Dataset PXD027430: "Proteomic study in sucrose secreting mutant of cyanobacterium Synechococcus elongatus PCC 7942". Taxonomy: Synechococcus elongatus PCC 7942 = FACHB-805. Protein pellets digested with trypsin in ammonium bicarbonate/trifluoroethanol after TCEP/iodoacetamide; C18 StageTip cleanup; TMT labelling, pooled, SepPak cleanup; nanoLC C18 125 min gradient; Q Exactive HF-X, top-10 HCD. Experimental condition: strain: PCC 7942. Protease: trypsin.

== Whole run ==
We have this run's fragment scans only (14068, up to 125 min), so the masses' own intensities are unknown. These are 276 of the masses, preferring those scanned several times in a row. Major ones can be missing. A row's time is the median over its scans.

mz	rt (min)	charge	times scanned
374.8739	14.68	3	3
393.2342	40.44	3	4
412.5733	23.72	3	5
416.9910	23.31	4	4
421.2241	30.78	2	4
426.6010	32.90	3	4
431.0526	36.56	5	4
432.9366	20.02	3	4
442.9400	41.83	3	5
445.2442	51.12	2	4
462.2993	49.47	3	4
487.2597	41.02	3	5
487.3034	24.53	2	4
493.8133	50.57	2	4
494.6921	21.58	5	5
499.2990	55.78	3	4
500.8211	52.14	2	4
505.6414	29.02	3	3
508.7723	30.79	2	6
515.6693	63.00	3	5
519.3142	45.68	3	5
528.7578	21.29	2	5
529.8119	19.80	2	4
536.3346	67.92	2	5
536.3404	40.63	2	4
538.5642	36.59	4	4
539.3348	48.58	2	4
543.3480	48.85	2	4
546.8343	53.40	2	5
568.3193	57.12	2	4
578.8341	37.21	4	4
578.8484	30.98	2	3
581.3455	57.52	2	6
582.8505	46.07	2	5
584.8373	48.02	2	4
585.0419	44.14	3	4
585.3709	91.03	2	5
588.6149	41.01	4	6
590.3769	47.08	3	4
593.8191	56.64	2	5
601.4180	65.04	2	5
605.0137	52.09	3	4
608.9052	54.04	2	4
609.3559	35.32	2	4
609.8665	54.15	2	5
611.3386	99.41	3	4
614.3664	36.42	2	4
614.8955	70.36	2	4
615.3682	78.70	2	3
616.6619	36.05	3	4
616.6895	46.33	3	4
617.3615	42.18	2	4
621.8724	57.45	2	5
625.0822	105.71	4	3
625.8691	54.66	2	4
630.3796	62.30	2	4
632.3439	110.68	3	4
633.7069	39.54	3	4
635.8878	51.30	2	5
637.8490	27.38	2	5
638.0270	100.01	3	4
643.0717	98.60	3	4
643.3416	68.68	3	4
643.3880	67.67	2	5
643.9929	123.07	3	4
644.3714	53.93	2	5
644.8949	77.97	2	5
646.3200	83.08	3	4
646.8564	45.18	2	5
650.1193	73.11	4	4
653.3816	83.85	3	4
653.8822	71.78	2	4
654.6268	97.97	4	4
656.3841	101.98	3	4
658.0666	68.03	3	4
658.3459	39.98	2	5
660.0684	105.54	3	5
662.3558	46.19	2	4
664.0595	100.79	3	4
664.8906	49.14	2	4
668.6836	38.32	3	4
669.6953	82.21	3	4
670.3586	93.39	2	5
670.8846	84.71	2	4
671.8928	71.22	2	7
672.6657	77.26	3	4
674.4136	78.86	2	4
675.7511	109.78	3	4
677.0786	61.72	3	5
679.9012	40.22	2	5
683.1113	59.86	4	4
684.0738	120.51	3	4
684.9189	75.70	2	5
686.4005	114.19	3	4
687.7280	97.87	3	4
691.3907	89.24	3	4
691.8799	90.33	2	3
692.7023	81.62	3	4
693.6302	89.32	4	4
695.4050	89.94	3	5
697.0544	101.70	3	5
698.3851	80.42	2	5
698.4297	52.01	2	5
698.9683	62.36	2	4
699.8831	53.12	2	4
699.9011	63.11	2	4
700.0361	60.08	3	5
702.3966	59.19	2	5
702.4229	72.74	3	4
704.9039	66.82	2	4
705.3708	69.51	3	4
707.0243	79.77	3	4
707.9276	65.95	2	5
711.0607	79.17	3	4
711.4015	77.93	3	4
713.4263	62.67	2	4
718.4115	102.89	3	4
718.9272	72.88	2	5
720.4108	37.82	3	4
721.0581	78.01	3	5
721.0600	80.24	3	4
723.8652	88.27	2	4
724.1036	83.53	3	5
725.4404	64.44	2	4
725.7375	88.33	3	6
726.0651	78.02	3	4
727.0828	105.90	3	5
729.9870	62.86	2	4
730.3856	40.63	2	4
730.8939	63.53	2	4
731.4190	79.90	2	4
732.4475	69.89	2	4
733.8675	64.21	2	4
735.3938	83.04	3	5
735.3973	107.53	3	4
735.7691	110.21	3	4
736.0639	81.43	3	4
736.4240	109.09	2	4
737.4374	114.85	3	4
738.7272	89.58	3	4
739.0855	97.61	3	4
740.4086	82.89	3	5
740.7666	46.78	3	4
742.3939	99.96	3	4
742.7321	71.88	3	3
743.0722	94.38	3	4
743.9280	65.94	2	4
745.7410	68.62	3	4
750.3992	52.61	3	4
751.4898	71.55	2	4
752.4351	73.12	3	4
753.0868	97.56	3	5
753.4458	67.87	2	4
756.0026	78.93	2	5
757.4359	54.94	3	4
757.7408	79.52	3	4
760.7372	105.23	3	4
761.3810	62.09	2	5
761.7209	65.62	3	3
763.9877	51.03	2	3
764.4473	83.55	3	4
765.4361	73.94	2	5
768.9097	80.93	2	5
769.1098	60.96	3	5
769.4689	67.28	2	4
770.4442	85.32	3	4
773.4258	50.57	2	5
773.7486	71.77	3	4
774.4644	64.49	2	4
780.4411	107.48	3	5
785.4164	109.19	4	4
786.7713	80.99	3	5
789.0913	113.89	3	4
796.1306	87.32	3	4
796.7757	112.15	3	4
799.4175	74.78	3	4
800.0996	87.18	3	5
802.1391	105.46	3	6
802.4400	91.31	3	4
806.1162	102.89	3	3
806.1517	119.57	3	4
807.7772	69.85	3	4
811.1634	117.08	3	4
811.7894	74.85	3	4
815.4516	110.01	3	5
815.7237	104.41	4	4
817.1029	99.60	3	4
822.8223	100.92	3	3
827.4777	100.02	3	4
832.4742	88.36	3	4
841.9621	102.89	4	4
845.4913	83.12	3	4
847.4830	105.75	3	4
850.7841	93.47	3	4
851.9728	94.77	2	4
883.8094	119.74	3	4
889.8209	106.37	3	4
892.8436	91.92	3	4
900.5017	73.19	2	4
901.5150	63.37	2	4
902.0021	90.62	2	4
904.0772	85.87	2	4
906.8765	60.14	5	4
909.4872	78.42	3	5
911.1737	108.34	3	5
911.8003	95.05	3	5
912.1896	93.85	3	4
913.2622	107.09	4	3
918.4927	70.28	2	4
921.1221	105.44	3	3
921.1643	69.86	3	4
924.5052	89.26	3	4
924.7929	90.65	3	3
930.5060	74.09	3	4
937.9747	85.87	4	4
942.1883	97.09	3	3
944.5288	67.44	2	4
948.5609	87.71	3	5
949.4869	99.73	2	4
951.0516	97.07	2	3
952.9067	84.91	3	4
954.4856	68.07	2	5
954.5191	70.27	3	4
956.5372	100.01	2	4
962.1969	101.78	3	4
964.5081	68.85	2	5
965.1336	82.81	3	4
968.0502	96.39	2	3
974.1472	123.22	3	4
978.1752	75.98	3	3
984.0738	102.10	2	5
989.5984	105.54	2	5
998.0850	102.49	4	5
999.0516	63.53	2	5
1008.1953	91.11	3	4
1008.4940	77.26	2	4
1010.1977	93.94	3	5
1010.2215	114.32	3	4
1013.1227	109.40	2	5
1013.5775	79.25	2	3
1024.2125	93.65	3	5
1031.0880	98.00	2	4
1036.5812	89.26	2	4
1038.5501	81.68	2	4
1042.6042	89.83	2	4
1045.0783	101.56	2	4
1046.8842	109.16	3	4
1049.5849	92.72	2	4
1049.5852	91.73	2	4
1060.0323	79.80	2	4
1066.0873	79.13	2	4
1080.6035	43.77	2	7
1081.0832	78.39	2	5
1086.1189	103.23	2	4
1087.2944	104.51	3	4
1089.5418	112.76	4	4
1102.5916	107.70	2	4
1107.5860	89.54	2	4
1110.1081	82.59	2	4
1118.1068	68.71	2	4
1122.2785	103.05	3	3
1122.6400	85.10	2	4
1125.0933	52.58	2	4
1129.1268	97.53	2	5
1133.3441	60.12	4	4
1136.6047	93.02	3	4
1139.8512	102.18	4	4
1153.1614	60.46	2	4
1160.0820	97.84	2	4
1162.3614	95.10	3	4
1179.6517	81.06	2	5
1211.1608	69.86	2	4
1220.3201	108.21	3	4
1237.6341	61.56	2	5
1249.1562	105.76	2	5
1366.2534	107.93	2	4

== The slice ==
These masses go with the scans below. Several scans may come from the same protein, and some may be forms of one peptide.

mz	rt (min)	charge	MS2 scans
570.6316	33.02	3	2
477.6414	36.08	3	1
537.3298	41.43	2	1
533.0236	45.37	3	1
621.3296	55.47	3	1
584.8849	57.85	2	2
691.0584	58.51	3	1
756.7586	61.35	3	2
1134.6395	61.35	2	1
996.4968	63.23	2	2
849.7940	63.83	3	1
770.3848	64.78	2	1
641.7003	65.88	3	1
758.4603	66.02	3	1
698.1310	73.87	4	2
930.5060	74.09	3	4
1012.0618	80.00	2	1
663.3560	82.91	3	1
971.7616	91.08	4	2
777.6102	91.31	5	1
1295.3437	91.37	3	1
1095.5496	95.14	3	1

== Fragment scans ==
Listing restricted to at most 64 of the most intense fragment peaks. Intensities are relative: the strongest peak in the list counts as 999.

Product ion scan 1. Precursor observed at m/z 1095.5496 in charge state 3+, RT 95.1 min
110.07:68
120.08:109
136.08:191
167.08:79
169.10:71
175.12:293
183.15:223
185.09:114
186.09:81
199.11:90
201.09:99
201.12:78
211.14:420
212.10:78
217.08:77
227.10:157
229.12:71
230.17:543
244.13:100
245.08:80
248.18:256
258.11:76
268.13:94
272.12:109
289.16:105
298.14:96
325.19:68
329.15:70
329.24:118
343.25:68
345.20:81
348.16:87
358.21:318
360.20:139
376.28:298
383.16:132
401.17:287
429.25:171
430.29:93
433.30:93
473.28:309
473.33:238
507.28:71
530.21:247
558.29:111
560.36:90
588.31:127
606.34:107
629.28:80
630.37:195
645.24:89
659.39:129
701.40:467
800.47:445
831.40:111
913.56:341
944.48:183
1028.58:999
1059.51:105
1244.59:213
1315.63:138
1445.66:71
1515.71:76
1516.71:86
Annotated peaks: 167.08 = PS-H2O internal; 175.12 = y1; 185.09 = PS internal; 186.09 = GQ internal; 201.09 = AE internal; 201.12 = LD-CO internal; 217.08 = TD internal; 229.12 = LD internal; 230.17 = whole tag; 245.08 = DE internal; 258.11 = EAG internal; 272.12 = AEA internal; 289.16 = y2; 329.15 = AEAG internal; 329.24 = b1; 360.20 = y3; 401.17 = DPST internal; 430.29 = b2; 473.28 = y4; 473.33 = a3; 530.21 = PSTDE internal; 588.31 = y5; 629.28 = PSTDEV internal; 630.37 = b4; 701.40 = b5; 800.47 = b6; 831.40 = y7; 913.56 = b7; 944.48 = y8; 1028.58 = b8; 1059.51 = y9; 1244.59 = y11; 1315.63 = y12; 1515.71 = y14; 1516.71 = y14 isotope
Putative IDs:
1) (tmt)-VTAEAVLDPSTDEVLAEAGQDINEDLANR (99%)

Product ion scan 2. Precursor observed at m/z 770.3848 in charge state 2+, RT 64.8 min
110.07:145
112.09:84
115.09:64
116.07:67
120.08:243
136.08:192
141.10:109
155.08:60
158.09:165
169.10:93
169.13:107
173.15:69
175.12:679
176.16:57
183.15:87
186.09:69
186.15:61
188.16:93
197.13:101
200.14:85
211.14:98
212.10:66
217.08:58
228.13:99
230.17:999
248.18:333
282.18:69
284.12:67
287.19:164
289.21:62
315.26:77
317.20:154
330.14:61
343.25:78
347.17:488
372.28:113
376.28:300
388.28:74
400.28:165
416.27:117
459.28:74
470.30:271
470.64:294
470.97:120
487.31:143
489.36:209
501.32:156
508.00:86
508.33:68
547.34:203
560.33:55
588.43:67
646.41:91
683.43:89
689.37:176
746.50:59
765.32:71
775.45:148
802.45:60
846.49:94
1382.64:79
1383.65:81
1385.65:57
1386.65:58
Annotated peaks: 112.09 = imm. R-NH3; 120.08 = imm. F; 158.09 = y1-NH3; 175.12 = y1; 230.17 = whole tag; 287.19 = b1; 330.14 = y3-NH3; 347.17 = y3; 372.28 = a2; 400.28 = b2; 547.34 = b3; 646.41 = b4; 765.32 = y7; 775.45 = b5; 846.49 = b6
Putative IDs:
1) (tmt)-GLFVEAMTDGDR (99%)
Probably mixed in: (tmt)-SAATELNDQQFESAVLK(tmt), 3+, precursor 770.42. Ions: 376.28 = y1; 459.28 = b3; 489.36 = y2; 560.33 = b4; 588.43 = y3; 689.37 = b5; 746.50 = y5; 802.45 = b6

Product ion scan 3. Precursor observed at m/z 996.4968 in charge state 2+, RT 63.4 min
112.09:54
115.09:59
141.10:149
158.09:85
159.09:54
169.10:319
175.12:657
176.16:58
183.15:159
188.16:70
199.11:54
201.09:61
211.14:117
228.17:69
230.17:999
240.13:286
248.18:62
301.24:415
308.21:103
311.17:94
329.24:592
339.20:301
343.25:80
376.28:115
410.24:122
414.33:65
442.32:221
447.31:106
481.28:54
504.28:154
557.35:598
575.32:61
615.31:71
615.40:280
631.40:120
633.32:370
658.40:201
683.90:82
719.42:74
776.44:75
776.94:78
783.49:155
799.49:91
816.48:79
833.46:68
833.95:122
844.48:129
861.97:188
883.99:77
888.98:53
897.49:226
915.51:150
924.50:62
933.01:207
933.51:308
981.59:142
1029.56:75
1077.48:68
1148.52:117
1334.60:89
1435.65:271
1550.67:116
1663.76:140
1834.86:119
Annotated peaks: 112.09 = imm. R-NH3; 158.09 = y1-NH3; 159.09 = imm. W; 175.12 = y1; 230.17 = whole tag; 301.24 = a1; 329.24 = b1; 414.33 = a2; 442.32 = b2; 504.28 = y4; 557.35 = b3; 615.31 = y5-H2O; 633.32 = y5; 658.40 = b4; 816.48 = a5; 844.48 = b5; 915.51 = b6; 1029.56 = b7; 1077.48 = y9; 1148.52 = y10; 1334.60 = y11; 1435.65 = y12; 1550.67 = y13; 1663.76 = y14
Putative IDs:
1) (tmt)-VIDTWANTNDELTDR (99%)

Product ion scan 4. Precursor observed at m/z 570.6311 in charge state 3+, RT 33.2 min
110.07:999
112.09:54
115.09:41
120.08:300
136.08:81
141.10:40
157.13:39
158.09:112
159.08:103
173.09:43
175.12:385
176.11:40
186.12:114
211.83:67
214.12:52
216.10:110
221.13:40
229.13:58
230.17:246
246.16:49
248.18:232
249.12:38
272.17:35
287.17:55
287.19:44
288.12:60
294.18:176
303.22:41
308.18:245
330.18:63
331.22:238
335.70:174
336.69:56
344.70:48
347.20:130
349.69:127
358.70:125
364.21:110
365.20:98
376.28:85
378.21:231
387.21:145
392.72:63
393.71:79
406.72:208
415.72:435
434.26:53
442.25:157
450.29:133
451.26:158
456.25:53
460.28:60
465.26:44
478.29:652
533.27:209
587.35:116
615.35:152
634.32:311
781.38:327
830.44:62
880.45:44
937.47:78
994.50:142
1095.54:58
Annotated peaks: 110.07 = imm. H; 112.09 = imm. R-NH3; 120.08 = imm. F; 158.09 = y1-NH3; 159.08 = TG internal; 173.09 = TA internal; 175.12 = y1; 214.12 = GGV internal; 216.10 = TGG internal; 221.13 = FT-CO internal; 229.13 = y2-NH3; 230.17 = whole tag; 246.16 = y2; 249.12 = FT internal; 288.12 = TGE internal; 303.22 = a1; 308.18 = b3 2+; 330.18 = y3-NH3; 331.22 = b1; 347.20 = y3; 349.69 = b4-H2O 2+; 358.70 = b4 2+; 378.21 = b5-H2O 2+; 387.21 = b5 2+; 406.72 = b6-H2O 2+; 415.72 = b6 2+; 450.29 = a2; 456.25 = b7-H2O 2+; 460.28 = b2-H2O; 465.26 = b7 2+; 478.29 = b2; 533.27 = y5; 587.35 = a3; 615.35 = b3; 634.32 = y6; 781.38 = y7; 830.44 = b6; 880.45 = y8; 937.47 = y9; 994.50 = y10; 1095.54 = y11
Putative IDs:
1) (tmt)-TFHTGGVFTGETAR (99%)

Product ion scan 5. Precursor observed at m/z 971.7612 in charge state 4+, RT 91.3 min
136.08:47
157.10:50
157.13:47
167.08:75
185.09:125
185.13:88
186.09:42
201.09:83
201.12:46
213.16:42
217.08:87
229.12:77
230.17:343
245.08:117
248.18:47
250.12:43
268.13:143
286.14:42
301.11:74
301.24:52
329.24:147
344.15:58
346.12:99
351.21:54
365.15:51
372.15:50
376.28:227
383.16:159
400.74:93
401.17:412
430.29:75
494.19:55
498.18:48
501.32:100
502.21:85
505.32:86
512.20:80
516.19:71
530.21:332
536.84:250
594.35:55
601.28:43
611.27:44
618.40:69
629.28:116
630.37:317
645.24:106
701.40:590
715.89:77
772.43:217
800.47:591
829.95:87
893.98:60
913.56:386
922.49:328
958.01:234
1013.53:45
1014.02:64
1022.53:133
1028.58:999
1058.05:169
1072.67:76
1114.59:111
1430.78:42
Against scan 1, the neutral mass is about 599.39 Da heavier. Recurring here: scan 1's b1, b2, b4, b5, b6, b7 and b8. Shifted by that mass: that scan's y4 to 1072.67 (y7 here), y7 to 1430.78 (y10 here).
Annotated peaks: 157.10 = PS-CO internal; 157.13 = LA-CO internal; 167.08 = PS-H2O internal; 185.09 = PS internal; 185.13 = LA internal; 186.09 = GQ internal; 201.09 = AE internal; 201.12 = LD-CO internal; 213.16 = VL internal; 217.08 = TD internal; 229.12 = LD internal; 230.17 = whole tag; 245.08 = DE internal; 268.13 = PST-H2O internal; 286.14 = PST internal; 301.11 = GQD internal; 301.24 = a1; 329.24 = b1; 344.15 = DEV internal; 346.12 = TDE internal; 372.15 = AGQD internal; 376.28 = y1; 401.17 = DPST internal; 430.29 = b2; 501.32 = b3; 505.32 = y2; 530.21 = PSTDE internal; 536.84 = y7 2+; 594.35 = y8 2+; 618.40 = y3; 629.28 = PSTDEV internal; 630.37 = b4; 701.40 = b5; 715.89 = y10 2+; 772.43 = y11 2+; 800.47 = b6; 829.95 = y12 2+; 893.98 = y13 2+; 913.56 = b7; 922.49 = y14 2+; 958.01 = y15 2+; 1013.53 = y16-H2O 2+; 1014.02 = y16-NH3 2+; 1022.53 = y16 2+; 1028.58 = b8; 1058.05 = y17 2+; 1072.67 = y7; 1114.59 = y18 2+; 1430.78 = y10
Putative IDs:
1) (tmt)-VTAEAVLDPSTDEVLAEAGQDINEDLANRIEK(tmt) (99%)

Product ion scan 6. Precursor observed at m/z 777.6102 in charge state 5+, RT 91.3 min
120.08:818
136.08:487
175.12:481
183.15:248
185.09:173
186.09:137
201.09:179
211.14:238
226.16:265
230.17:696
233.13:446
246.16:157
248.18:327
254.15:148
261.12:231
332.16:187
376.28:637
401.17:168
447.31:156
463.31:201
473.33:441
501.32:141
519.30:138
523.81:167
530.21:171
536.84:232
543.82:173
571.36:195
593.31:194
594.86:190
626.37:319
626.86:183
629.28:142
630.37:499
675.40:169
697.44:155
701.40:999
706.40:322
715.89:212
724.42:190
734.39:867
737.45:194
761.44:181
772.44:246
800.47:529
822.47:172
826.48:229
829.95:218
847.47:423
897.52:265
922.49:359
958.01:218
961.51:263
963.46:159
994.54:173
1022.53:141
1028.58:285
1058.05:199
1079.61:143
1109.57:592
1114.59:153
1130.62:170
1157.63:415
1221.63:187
The same neutral mass as scan 5, in a different charge state and at about the same time. Shared peaks include scan 5's y10 2+, y11 2+, y12 2+, y14 2+, y15 2+, y16 2+, y17 2+ and y18 2+.
Annotated peaks: 230.17 = whole tag; 376.28 = y1; 401.17 = DPST internal; 473.33 = a3; 501.32 = b3; 530.21 = PSTDE internal; 536.84 = y7 2+; 629.28 = PSTDEV internal; 630.37 = b4; 701.40 = b5; 715.89 = y10 2+; 772.44 = y11 2+; 800.47 = b6; 829.95 = y12 2+; 922.49 = y14 2+; 958.01 = y15 2+; 1022.53 = y16 2+; 1028.58 = b8; 1058.05 = y17 2+; 1114.59 = y18 2+
Putative IDs:
1) (tmt)-VTAEAVLDPSTDEVLAEAGQDINEDLANRIEK(tmt) (90%)
Probably mixed in: (tmt)-TSTSQLFDPYAEALM(ox)AIAR, 3+, precursor 777.40. Ions: 175.12 = y1; 246.16 = y2; 519.30 = b3; 734.39 = b5; 761.44 = y7; 847.47 = b6; 961.51 = y9; 994.54 = b7; 1109.57 = b8; 1221.63 = y11

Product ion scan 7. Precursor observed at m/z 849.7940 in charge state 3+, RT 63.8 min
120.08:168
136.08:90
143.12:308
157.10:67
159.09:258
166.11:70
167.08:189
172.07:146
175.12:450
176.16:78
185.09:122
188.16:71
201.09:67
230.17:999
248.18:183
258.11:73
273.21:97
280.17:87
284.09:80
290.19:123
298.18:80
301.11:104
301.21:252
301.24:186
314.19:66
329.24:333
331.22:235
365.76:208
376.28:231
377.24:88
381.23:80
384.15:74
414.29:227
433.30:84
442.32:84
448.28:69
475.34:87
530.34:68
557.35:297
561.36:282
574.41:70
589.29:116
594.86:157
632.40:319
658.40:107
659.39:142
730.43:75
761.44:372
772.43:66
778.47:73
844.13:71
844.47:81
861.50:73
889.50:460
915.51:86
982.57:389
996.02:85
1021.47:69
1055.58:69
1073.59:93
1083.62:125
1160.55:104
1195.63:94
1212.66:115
Compared with scan 3, this peptide measures about 555.38 Da heavier. Recurring here: that scan's b1, b2, b3, b4, b5 and b6.
Annotated peaks: 159.09 = imm. W; 230.17 = whole tag; 301.24 = a1; 329.24 = b1; 365.76 = y4 2+; 376.28 = y1; 442.32 = b2; 475.34 = y2; 530.34 = y7 2+; 557.35 = b3; 574.41 = y3; 594.86 = y8 2+; 658.40 = b4; 844.13 = prec-NH3 3+; 844.47 = b5; 915.51 = b6; 996.02 = y15 2+
Putative IDs:
1) (tmt)-VIDTWANTNDELTDRVVK(tmt) (90%)

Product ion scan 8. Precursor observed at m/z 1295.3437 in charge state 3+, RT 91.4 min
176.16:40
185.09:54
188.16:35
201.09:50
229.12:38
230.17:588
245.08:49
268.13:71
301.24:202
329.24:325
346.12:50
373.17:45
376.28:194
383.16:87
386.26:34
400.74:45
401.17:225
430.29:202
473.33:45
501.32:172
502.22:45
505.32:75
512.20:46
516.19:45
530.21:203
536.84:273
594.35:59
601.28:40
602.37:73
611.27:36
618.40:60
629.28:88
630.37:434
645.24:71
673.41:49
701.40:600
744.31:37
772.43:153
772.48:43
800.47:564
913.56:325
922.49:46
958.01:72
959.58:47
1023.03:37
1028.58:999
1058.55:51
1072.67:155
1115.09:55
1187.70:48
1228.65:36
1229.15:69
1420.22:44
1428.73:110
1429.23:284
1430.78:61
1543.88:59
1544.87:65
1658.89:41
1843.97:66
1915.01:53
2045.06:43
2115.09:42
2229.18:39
Same neutral mass as scan 6, at another charge and at about the same time. The peaks in common include scan 6's b5, b6, b8, y1, y7 2+, y11 2+, y14 2+ and y15 2+.
Annotated peaks: 185.09 = PS internal; 201.09 = AE internal; 229.12 = LD internal; 230.17 = whole tag; 245.08 = DE internal; 301.24 = a1; 329.24 = b1; 346.12 = TDE internal; 373.17 = TAEA internal; 376.28 = y1; 401.17 = DPST internal; 430.29 = b2; 473.33 = a3; 501.32 = b3; 505.32 = y2; 530.21 = PSTDE internal; 536.84 = y7 2+; 594.35 = y8 2+; 602.37 = a4; 618.40 = y3; 629.28 = PSTDEV internal; 630.37 = b4; 673.41 = a5; 701.40 = b5; 772.43 = y11 2+; 772.48 = a6; 800.47 = b6; 913.56 = b7; 922.49 = y14 2+; 958.01 = y15 2+; 959.58 = y6; 1028.58 = b8; 1072.67 = y7; 1187.70 = y8; 1228.65 = y20 2+; 1229.15 = y20 2+ isotope; 1420.22 = y24-NH3 2+; 1430.78 = y10; 1543.88 = y11; 1544.87 = y11 isotope; 1658.89 = y12; 1843.97 = y14; 1915.01 = y15; 2115.09 = y17
Putative IDs:
1) (tmt)-VTAEAVLDPSTDEVLAEAGQDINEDLANRIEK(tmt) (99%)

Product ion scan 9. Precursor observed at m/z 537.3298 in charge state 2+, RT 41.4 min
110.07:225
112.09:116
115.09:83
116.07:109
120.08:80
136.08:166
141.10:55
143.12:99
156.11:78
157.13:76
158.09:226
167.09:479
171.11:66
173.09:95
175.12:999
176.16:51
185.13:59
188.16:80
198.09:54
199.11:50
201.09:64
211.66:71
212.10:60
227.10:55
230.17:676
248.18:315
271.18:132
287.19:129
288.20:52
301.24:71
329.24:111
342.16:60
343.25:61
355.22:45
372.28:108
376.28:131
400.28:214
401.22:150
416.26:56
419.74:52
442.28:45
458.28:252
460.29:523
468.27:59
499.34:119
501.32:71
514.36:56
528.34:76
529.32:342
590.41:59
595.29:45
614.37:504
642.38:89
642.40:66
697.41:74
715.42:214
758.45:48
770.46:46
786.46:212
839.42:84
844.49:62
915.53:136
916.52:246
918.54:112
Annotated peaks: 112.09 = imm. R-NH3; 158.09 = y1-NH3; 175.12 = y1; 230.17 = whole tag; 271.18 = y2-NH3; 287.19 = b1; 288.20 = y2; 372.28 = a2; 400.28 = b2; 442.28 = y4-H2O; 460.29 = y4; 499.34 = b3; 614.37 = b4; 697.41 = b5-H2O; 715.42 = b5; 786.46 = b6
Putative IDs:
1) (tmt)-GLVDTALR (99%)

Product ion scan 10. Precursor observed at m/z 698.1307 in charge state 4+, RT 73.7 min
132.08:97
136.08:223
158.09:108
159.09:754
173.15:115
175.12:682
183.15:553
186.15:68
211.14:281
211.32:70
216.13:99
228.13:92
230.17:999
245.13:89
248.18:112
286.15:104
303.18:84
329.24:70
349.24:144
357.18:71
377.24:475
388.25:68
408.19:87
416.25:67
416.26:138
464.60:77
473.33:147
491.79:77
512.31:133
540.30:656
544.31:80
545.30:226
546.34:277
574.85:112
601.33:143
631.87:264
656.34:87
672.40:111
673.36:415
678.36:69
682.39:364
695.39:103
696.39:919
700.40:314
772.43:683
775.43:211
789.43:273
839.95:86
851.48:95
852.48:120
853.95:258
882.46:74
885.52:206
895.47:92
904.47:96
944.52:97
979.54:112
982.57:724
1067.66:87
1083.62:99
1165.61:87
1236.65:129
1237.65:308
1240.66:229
Annotated peaks: nothing assigned
Putative IDs: no reliable match
Part of the spectrum fits: (tmt)-WQGVPFYLR, 2+, precursor 697.89. Ions: 175.12 = y1; 544.31 = b2; 601.33 = b3; 695.39 = y5; 700.40 = b4; 851.48 = y7; 944.52 = b6; 979.54 = y8

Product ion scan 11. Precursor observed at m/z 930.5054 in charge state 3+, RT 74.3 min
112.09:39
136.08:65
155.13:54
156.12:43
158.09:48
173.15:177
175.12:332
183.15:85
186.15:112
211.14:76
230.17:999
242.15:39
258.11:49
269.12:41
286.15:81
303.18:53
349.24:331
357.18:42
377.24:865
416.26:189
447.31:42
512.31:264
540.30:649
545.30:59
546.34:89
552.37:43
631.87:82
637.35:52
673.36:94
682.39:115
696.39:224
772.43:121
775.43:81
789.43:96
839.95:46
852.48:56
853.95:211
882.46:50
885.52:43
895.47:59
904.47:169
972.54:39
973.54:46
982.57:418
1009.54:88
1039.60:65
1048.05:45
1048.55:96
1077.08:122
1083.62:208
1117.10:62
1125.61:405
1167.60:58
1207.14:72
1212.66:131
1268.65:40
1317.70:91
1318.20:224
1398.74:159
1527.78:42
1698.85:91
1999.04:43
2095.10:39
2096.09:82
Annotated peaks: 112.09 = imm. R-NH3; 158.09 = y1-NH3; 175.12 = y1; 230.17 = whole tag; 286.15 = y2-H2O; 772.43 = b6; 885.52 = b7; 1009.54 = y16 2+
Putative IDs:
1) (tmt)-MPAAATLADWK(tmt)AASVPDFLAER (45%)

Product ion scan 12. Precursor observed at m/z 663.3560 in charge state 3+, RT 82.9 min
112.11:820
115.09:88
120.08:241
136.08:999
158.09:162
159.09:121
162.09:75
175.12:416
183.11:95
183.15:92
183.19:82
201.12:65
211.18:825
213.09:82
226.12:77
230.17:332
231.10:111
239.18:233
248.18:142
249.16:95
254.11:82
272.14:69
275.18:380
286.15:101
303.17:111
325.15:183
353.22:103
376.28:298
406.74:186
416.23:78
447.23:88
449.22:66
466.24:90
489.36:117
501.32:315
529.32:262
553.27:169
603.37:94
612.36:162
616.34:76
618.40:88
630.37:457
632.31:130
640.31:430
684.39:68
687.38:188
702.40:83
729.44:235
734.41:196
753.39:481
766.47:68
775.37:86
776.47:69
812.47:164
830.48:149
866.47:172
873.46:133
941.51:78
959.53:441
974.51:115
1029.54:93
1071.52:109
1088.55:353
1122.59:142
Annotated peaks: 136.08 = imm. Y; 158.09 = y1-NH3; 175.12 = y1; 183.11 = TV-H2O internal; 201.12 = TV internal; 213.09 = TE-H2O internal; 230.17 = whole tag; 231.10 = TE internal; 286.15 = y3-NH3; 416.23 = b2; 449.22 = y4-NH3; 466.24 = y4; 529.32 = b3; 553.27 = y5; 612.36 = b4-H2O; 630.37 = b4; 640.31 = y6; 729.44 = b5; 753.39 = y7; 812.47 = b6-H2O; 830.48 = b6; 866.47 = y8; 941.51 = b7-H2O; 959.53 = b7; 1029.54 = y9; 1122.59 = b8
Putative IDs:
1) (tmt)-EGLTVTEYIISSYGAR (99%)

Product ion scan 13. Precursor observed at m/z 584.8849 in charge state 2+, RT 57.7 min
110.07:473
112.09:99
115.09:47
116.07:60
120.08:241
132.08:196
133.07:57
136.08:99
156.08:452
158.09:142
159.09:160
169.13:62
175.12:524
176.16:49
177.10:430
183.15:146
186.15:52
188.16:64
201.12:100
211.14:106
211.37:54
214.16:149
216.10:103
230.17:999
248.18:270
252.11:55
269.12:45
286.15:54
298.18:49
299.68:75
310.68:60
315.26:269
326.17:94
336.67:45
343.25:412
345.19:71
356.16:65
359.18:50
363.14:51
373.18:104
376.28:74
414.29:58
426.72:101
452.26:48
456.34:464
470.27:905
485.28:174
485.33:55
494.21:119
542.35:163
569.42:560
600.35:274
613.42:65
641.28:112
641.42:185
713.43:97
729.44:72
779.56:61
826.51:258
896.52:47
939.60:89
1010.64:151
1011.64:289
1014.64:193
Annotated peaks: 112.09 = imm. R-NH3; 158.09 = y1-NH3; 175.12 = y1; 230.17 = whole tag; 286.15 = y2-NH3; 298.18 = PIS internal; 315.26 = a1; 343.25 = b1; 373.18 = y3-NH3; 456.34 = b2; 485.28 = y4-H2O; 569.42 = b3; 600.35 = y5; 713.43 = y6; 779.56 = b5; 826.51 = y7
Putative IDs:
1) (tmt)-ILIPISQR (99%)

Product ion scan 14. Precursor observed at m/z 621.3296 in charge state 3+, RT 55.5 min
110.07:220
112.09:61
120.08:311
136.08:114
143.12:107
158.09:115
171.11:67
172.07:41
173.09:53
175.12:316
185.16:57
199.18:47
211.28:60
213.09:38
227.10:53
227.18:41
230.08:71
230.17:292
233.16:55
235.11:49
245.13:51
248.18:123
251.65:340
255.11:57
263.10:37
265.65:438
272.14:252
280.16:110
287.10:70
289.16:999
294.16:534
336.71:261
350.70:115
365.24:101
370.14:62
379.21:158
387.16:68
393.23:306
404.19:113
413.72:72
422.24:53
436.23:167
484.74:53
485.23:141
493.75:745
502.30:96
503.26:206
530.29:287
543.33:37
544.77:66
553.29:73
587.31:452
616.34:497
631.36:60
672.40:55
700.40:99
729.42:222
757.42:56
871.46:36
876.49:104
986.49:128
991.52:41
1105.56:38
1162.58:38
Annotated peaks: 110.07 = imm. H; 112.09 = imm. R-NH3; 120.08 = imm. F; 136.08 = imm. Y; 143.12 = GL-CO internal; 158.09 = y1-NH3; 171.11 = GL internal; 172.07 = GN internal; 175.12 = y1; 199.18 = IL-CO internal; 227.18 = IL internal; 230.08 = ND internal; 230.17 = whole tag; 235.11 = DF-CO internal; 263.10 = DF internal; 265.65 = b2 2+; 272.14 = y2-NH3; 287.10 = GND internal; 289.16 = y2; 294.16 = b3 2+; 350.70 = b4 2+; 365.24 = a1; 379.21 = b5 2+; 387.16 = y3-NH3; 393.23 = b1; 404.19 = y3; 436.23 = b6 2+; 484.74 = b7-H2O 2+; 485.23 = b7-NH3 2+; 493.75 = b7 2+; 502.30 = a2; 503.26 = y4; 530.29 = b2; 544.77 = y9-NH3 2+; 553.29 = y9 2+; 587.31 = b3; 616.34 = y5; 672.40 = a4; 700.40 = b4; 729.42 = y6; 757.42 = b5; 871.46 = b6; 876.49 = y7; 986.49 = b7; 991.52 = y8; 1105.56 = y9; 1162.58 = y10
Putative IDs:
1) (tmt)-YHGLGNDFILVDNR (99%)

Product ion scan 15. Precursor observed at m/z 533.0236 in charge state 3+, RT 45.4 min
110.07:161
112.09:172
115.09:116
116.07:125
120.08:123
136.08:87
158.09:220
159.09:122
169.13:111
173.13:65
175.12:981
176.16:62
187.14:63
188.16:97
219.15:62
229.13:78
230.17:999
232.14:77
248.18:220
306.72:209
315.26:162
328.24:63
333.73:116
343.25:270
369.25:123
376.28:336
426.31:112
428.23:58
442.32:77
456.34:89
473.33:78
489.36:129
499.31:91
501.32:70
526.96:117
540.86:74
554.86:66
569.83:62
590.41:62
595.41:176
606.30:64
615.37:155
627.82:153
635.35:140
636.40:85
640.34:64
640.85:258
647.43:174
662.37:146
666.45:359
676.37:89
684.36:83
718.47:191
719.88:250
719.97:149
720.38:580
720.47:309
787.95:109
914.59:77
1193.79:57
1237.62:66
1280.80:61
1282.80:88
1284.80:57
Annotated peaks: 112.09 = imm. R-NH3; 230.17 = whole tag; 306.72 = b3 2+; 315.26 = a1; 333.73 = b4-NH3 2+; 343.25 = b1; 376.28 = y1; 456.34 = b2; 489.36 = y2; 554.86 = b9 2+; 590.41 = y3; 595.41 = b3-NH3; 647.43 = y4; 666.45 = b4-NH3; 718.47 = y5; 914.59 = y7
Putative IDs:
1) (tmt)-LLRAPVAGTIK(tmt) (99%)

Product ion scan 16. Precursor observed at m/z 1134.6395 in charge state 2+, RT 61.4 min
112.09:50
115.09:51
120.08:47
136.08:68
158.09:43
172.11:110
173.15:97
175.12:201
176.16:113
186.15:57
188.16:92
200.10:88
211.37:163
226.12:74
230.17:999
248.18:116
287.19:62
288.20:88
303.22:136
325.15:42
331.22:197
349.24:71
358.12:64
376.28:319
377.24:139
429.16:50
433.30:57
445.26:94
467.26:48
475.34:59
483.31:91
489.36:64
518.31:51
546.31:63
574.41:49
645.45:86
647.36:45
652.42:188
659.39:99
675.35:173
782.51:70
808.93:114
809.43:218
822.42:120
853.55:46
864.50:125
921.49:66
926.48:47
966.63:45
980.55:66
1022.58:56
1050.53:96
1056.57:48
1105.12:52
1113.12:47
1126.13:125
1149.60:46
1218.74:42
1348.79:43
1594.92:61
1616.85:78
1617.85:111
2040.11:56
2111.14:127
Annotated peaks: 112.09 = imm. R-NH3; 120.08 = imm. F; 136.08 = imm. Y; 230.17 = whole tag; 303.22 = a1; 331.22 = b1; 376.28 = y1; 445.26 = b2; 489.36 = y2; 518.31 = a3; 546.31 = b3; 647.36 = a4; 652.42 = y3; 675.35 = b4; 808.93 = b12 2+; 809.43 = b12 2+ isotope; 822.42 = b5; 864.50 = y5; 921.49 = b6; 1050.53 = b7; 1126.13 = prec-NH3 2+; 1149.60 = b8; 1218.74 = y8; 1616.85 = b12; 1617.85 = b12 isotope
Putative IDs:
1) (tmt)-TNTEFVEVVRPDYLK(tmt) (99%)

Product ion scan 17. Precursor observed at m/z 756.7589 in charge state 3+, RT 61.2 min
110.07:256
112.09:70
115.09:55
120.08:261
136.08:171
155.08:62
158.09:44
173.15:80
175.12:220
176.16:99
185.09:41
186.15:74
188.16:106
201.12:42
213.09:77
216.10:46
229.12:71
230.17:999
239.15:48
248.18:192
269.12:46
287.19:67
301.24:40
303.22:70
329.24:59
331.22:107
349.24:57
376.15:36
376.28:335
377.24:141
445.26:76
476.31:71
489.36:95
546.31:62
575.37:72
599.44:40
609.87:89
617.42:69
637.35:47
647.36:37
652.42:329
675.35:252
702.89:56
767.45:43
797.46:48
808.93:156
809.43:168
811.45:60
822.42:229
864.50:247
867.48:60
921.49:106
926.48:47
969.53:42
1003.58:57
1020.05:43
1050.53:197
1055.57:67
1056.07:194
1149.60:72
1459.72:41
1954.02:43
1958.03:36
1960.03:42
Same neutral mass as scan 16, in a different charge state and at about the same time. The peaks in common include that scan's b6, b7, b8, b12 2+, y1, y2, y3 and y5.
Annotated peaks: 112.09 = imm. R-NH3; 120.08 = imm. F; 136.08 = imm. Y; 185.09 = PD-CO internal; 201.12 = VE-CO internal; 213.09 = PD internal; 216.10 = NT internal; 229.12 = VE internal; 230.17 = whole tag; 303.22 = a1; 331.22 = b1; 376.15 = PDY internal; 376.28 = y1; 445.26 = b2; 489.36 = y2; 546.31 = b3; 609.87 = y8 2+; 647.36 = a4; 652.42 = y3; 675.35 = b4; 702.89 = b10 2+; 767.45 = y4; 797.46 = y11 2+; 808.93 = b12 2+; 809.43 = b12 2+ isotope; 822.42 = b5; 864.50 = y5; 921.49 = b6; 969.53 = y14 2+; 1003.58 = y6-NH3; 1050.53 = b7; 1149.60 = b8
Putative IDs:
1) (tmt)-TNTEFVEVVRPDYLK(tmt) (99%)

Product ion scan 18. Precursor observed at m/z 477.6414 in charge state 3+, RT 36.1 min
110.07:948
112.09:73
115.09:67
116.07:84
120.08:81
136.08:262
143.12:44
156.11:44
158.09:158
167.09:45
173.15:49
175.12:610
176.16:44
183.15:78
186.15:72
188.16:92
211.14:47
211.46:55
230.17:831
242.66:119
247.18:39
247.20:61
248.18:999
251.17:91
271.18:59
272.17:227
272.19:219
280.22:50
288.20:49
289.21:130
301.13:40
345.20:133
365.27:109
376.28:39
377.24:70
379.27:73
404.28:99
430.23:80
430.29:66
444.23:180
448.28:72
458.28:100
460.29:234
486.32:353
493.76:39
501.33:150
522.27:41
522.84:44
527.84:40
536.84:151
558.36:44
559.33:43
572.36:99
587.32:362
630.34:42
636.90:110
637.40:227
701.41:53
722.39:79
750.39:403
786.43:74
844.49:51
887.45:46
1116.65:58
Relative to scan 9, the neutral mass is about 357.26 Da heavier. Shared peaks include that scan's y1, y2 and y4.
Annotated peaks: 112.09 = imm. R-NH3; 158.09 = y1-NH3; 175.12 = y1; 230.17 = whole tag; 271.18 = y2-NH3; 288.20 = y2; 379.27 = b3 2+; 460.29 = y4; 486.32 = b5 2+; 527.84 = b6-H2O 2+; 536.84 = b6 2+; 572.36 = b7 2+; 844.49 = y8
Putative IDs:
1) (tmt)-K(tmt)GLVDTALR (99%)

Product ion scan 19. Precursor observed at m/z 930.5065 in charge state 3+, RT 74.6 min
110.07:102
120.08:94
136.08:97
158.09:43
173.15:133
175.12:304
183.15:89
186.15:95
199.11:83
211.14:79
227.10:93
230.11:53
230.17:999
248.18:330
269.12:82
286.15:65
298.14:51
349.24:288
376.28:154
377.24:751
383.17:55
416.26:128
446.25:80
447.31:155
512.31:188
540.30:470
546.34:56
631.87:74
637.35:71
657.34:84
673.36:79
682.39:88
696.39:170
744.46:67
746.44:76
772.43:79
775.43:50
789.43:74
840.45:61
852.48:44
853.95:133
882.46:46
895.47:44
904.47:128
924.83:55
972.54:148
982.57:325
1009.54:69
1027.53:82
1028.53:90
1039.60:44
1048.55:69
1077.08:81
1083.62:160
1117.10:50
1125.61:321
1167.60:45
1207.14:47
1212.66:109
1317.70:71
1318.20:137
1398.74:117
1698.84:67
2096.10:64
Annotated peaks: 120.08 = imm. F; 158.09 = y1-NH3; 175.12 = y1; 230.17 = whole tag; 286.15 = y2-H2O; 772.43 = b6; 924.83 = prec-NH3 3+; 1009.54 = y16 2+
Putative IDs:
1) (tmt)-MPAAATLADWK(tmt)AASVPDFLAER (45%)

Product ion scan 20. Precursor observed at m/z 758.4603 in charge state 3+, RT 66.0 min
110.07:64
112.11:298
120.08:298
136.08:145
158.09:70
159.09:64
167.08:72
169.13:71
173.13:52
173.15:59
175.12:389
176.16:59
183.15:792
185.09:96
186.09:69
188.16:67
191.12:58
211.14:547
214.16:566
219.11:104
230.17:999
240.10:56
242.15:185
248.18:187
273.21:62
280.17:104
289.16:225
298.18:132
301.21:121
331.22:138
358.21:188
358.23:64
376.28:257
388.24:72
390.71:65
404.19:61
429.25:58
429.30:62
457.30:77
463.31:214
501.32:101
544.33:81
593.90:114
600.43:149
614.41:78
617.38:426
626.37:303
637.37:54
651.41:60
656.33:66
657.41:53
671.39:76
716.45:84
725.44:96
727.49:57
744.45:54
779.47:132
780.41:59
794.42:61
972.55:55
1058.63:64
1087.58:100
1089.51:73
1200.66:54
Annotated peaks: 230.17 = whole tag; 273.21 = a1; 301.21 = b1; 358.23 = b2; 376.28 = y1; 429.30 = a3; 457.30 = b3; 463.31 = y2; 544.33 = b4; 593.90 = y7 2+; 617.38 = y4; 651.41 = y8 2+; 657.41 = b5; 716.45 = y5; 744.45 = b6; 779.47 = b11 2+; 972.55 = b8; 1087.58 = b9; 1200.66 = b10
Putative IDs:
1) (tmt)-AGVSISIDDLK(tmt)VPGSK(tmt) (99%)

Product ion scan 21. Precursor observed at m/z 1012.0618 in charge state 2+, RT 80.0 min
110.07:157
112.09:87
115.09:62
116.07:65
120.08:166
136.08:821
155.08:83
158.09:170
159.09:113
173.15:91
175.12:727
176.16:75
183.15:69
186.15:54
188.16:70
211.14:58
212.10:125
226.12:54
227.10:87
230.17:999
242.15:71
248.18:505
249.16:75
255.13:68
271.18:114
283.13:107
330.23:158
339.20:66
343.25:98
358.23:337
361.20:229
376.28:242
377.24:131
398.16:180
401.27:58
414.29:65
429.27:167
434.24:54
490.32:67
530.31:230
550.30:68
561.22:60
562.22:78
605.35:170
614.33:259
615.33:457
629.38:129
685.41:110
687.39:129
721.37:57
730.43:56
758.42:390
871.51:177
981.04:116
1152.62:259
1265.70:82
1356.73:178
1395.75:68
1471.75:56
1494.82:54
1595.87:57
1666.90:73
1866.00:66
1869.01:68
Annotated peaks: 112.09 = imm. R-NH3; 158.09 = y1-NH3; 159.09 = imm. W; 175.12 = y1; 212.10 = PGG internal; 230.17 = whole tag; 330.23 = a1; 339.20 = PLQ internal; 358.23 = b1; 361.20 = y2; 401.27 = a2; 429.27 = b2; 530.31 = b3; 550.30 = PGGPLQ internal; 629.38 = b4; 730.43 = a5; 758.42 = b5; 871.51 = b6; 1152.62 = y10; 1265.70 = y11
Putative IDs:
1) (tmt)-QATVELPGGPLQIEWR (99%)

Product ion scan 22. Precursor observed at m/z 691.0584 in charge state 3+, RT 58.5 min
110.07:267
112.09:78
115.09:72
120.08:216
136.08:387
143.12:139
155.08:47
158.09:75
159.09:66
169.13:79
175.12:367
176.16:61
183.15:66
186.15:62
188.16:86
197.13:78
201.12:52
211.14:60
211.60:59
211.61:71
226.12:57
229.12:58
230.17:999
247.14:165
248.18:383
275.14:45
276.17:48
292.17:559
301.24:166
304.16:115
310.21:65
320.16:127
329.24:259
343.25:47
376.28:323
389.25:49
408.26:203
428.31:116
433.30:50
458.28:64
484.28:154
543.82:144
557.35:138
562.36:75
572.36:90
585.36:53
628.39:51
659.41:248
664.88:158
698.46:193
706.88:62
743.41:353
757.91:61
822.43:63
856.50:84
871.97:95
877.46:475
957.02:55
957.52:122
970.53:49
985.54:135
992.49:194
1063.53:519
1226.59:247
Annotated peaks: 112.09 = imm. R-NH3; 159.09 = imm. W; 230.17 = whole tag; 301.24 = a1; 329.24 = b1; 376.28 = y1; 408.26 = y4 2+; 428.31 = b2; 543.82 = y7 2+; 557.35 = b3; 562.36 = y2; 628.39 = b4; 659.41 = y3; 664.88 = y9 2+; 706.88 = b11 2+; 743.41 = b5; 757.91 = y11 2+; 822.43 = y12 2+; 856.50 = b6; 871.97 = y13 2+; 970.53 = y6-NH3; 985.54 = b7
Putative IDs:
1) (tmt)-VVEADLEVGDRPWK(tmt) (99%)

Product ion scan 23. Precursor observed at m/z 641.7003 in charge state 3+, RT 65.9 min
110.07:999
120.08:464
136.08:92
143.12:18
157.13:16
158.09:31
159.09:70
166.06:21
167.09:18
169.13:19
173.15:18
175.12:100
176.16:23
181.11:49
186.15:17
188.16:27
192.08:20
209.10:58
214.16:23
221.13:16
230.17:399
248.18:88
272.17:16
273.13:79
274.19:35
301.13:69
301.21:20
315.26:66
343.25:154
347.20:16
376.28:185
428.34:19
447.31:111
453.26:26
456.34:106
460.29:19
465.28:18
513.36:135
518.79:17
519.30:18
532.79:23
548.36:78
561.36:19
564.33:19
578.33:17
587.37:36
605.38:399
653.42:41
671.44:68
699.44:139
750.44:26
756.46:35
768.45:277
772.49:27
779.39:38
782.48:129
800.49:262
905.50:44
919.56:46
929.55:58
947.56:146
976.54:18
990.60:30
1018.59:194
Annotated peaks: 110.07 = imm. H; 120.08 = imm. F; 136.08 = imm. Y; 159.09 = imm. W; 181.11 = AH-CO internal; 209.10 = AH internal; 230.17 = whole tag; 273.13 = HY-CO internal; 301.13 = HY internal; 315.26 = a1; 343.25 = b1; 376.28 = y1; 428.34 = a2; 447.31 = y2; 453.26 = y6 2+; 456.34 = b2; 513.36 = b3; 548.36 = y3; 578.33 = b8 2+; 587.37 = y4-H2O; 605.38 = y4; 671.44 = a4; 699.44 = b4; 750.44 = y5-H2O; 768.45 = y5; 772.49 = a5; 782.48 = b5-H2O; 800.49 = b5; 905.50 = y6; 919.56 = a6; 929.55 = b6-H2O; 947.56 = b6; 976.54 = y7; 990.60 = a7; 1018.59 = b7
Putative IDs:
1) (tmt)-LIGWTFAHYGTAK(tmt) (99%)

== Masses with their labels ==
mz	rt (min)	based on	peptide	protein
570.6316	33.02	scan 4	(tmt)-TFHTGGVFTGETAR	rpoC2
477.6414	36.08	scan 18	(tmt)-K(tmt)GLVDTALR	rpoC2
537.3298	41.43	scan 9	(tmt)-GLVDTALR	rpoC2
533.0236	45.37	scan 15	(tmt)-LLRAPVAGTIK(tmt)	rpoC2
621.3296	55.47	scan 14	(tmt)-YHGLGNDFILVDNR	dapF
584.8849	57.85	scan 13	(tmt)-ILIPISQR	rpoC2
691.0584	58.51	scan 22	(tmt)-VVEADLEVGDRPWK(tmt)	dapF
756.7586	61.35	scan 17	(tmt)-TNTEFVEVVRPDYLK(tmt)	dapF
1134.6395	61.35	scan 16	(tmt)-TNTEFVEVVRPDYLK(tmt)	dapF
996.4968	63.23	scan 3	(tmt)-VIDTWANTNDELTDR	rpoC2
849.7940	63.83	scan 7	(tmt)-VIDTWANTNDELTDRVVK(tmt)	rpoC2
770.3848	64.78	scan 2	(tmt)-GLFVEAMTDGDR	rpoC2
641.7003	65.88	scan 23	(tmt)-LIGWTFAHYGTAK(tmt)	rpoC2
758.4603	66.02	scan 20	(tmt)-AGVSISIDDLK(tmt)VPGSK(tmt)	rpoC2
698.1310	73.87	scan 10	unknown	-
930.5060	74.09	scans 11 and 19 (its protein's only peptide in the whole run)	(tmt)-MPAAATLADWK(tmt)AASVPDFLAER (only a guess)	Glycolate oxidase subunit GlcE (Q31MH1), if the peptide is right (rests on one peptide)
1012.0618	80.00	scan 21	(tmt)-QATVELPGGPLQIEWR	dapF
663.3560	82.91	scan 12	(tmt)-EGLTVTEYIISSYGAR	rpoC2
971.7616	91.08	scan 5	(tmt)-VTAEAVLDPSTDEVLAEAGQDINEDLANRIEK(tmt)	rpoC2
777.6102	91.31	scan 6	(tmt)-VTAEAVLDPSTDEVLAEAGQDINEDLANRIEK(tmt)	rpoC2
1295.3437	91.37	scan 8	(tmt)-VTAEAVLDPSTDEVLAEAGQDINEDLANRIEK(tmt)	rpoC2
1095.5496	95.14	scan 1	(tmt)-VTAEAVLDPSTDEVLAEAGQDINEDLANR	rpoC2

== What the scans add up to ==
- Scans 1, 2, 3, 4, 5, 6, 7, 8, 9, 12, 13, 15, 18, 20 and 23: 13 peptides of DNA-directed RNA polymerase subunit beta' (rpoC2, Q31N15). These scans cover residues 23-35, 54-69, 101-118, 172-196, 226-245, 250-281 and 341-365 of its 1318 residues.
- Scans 14, 16, 17, 21 and 22: 4 peptides of Diaminopimelate epimerase (dapF, Q31LW2). These scans cover residues 8-21, 141-154, 194-208 and 242-257 of its 280 residues.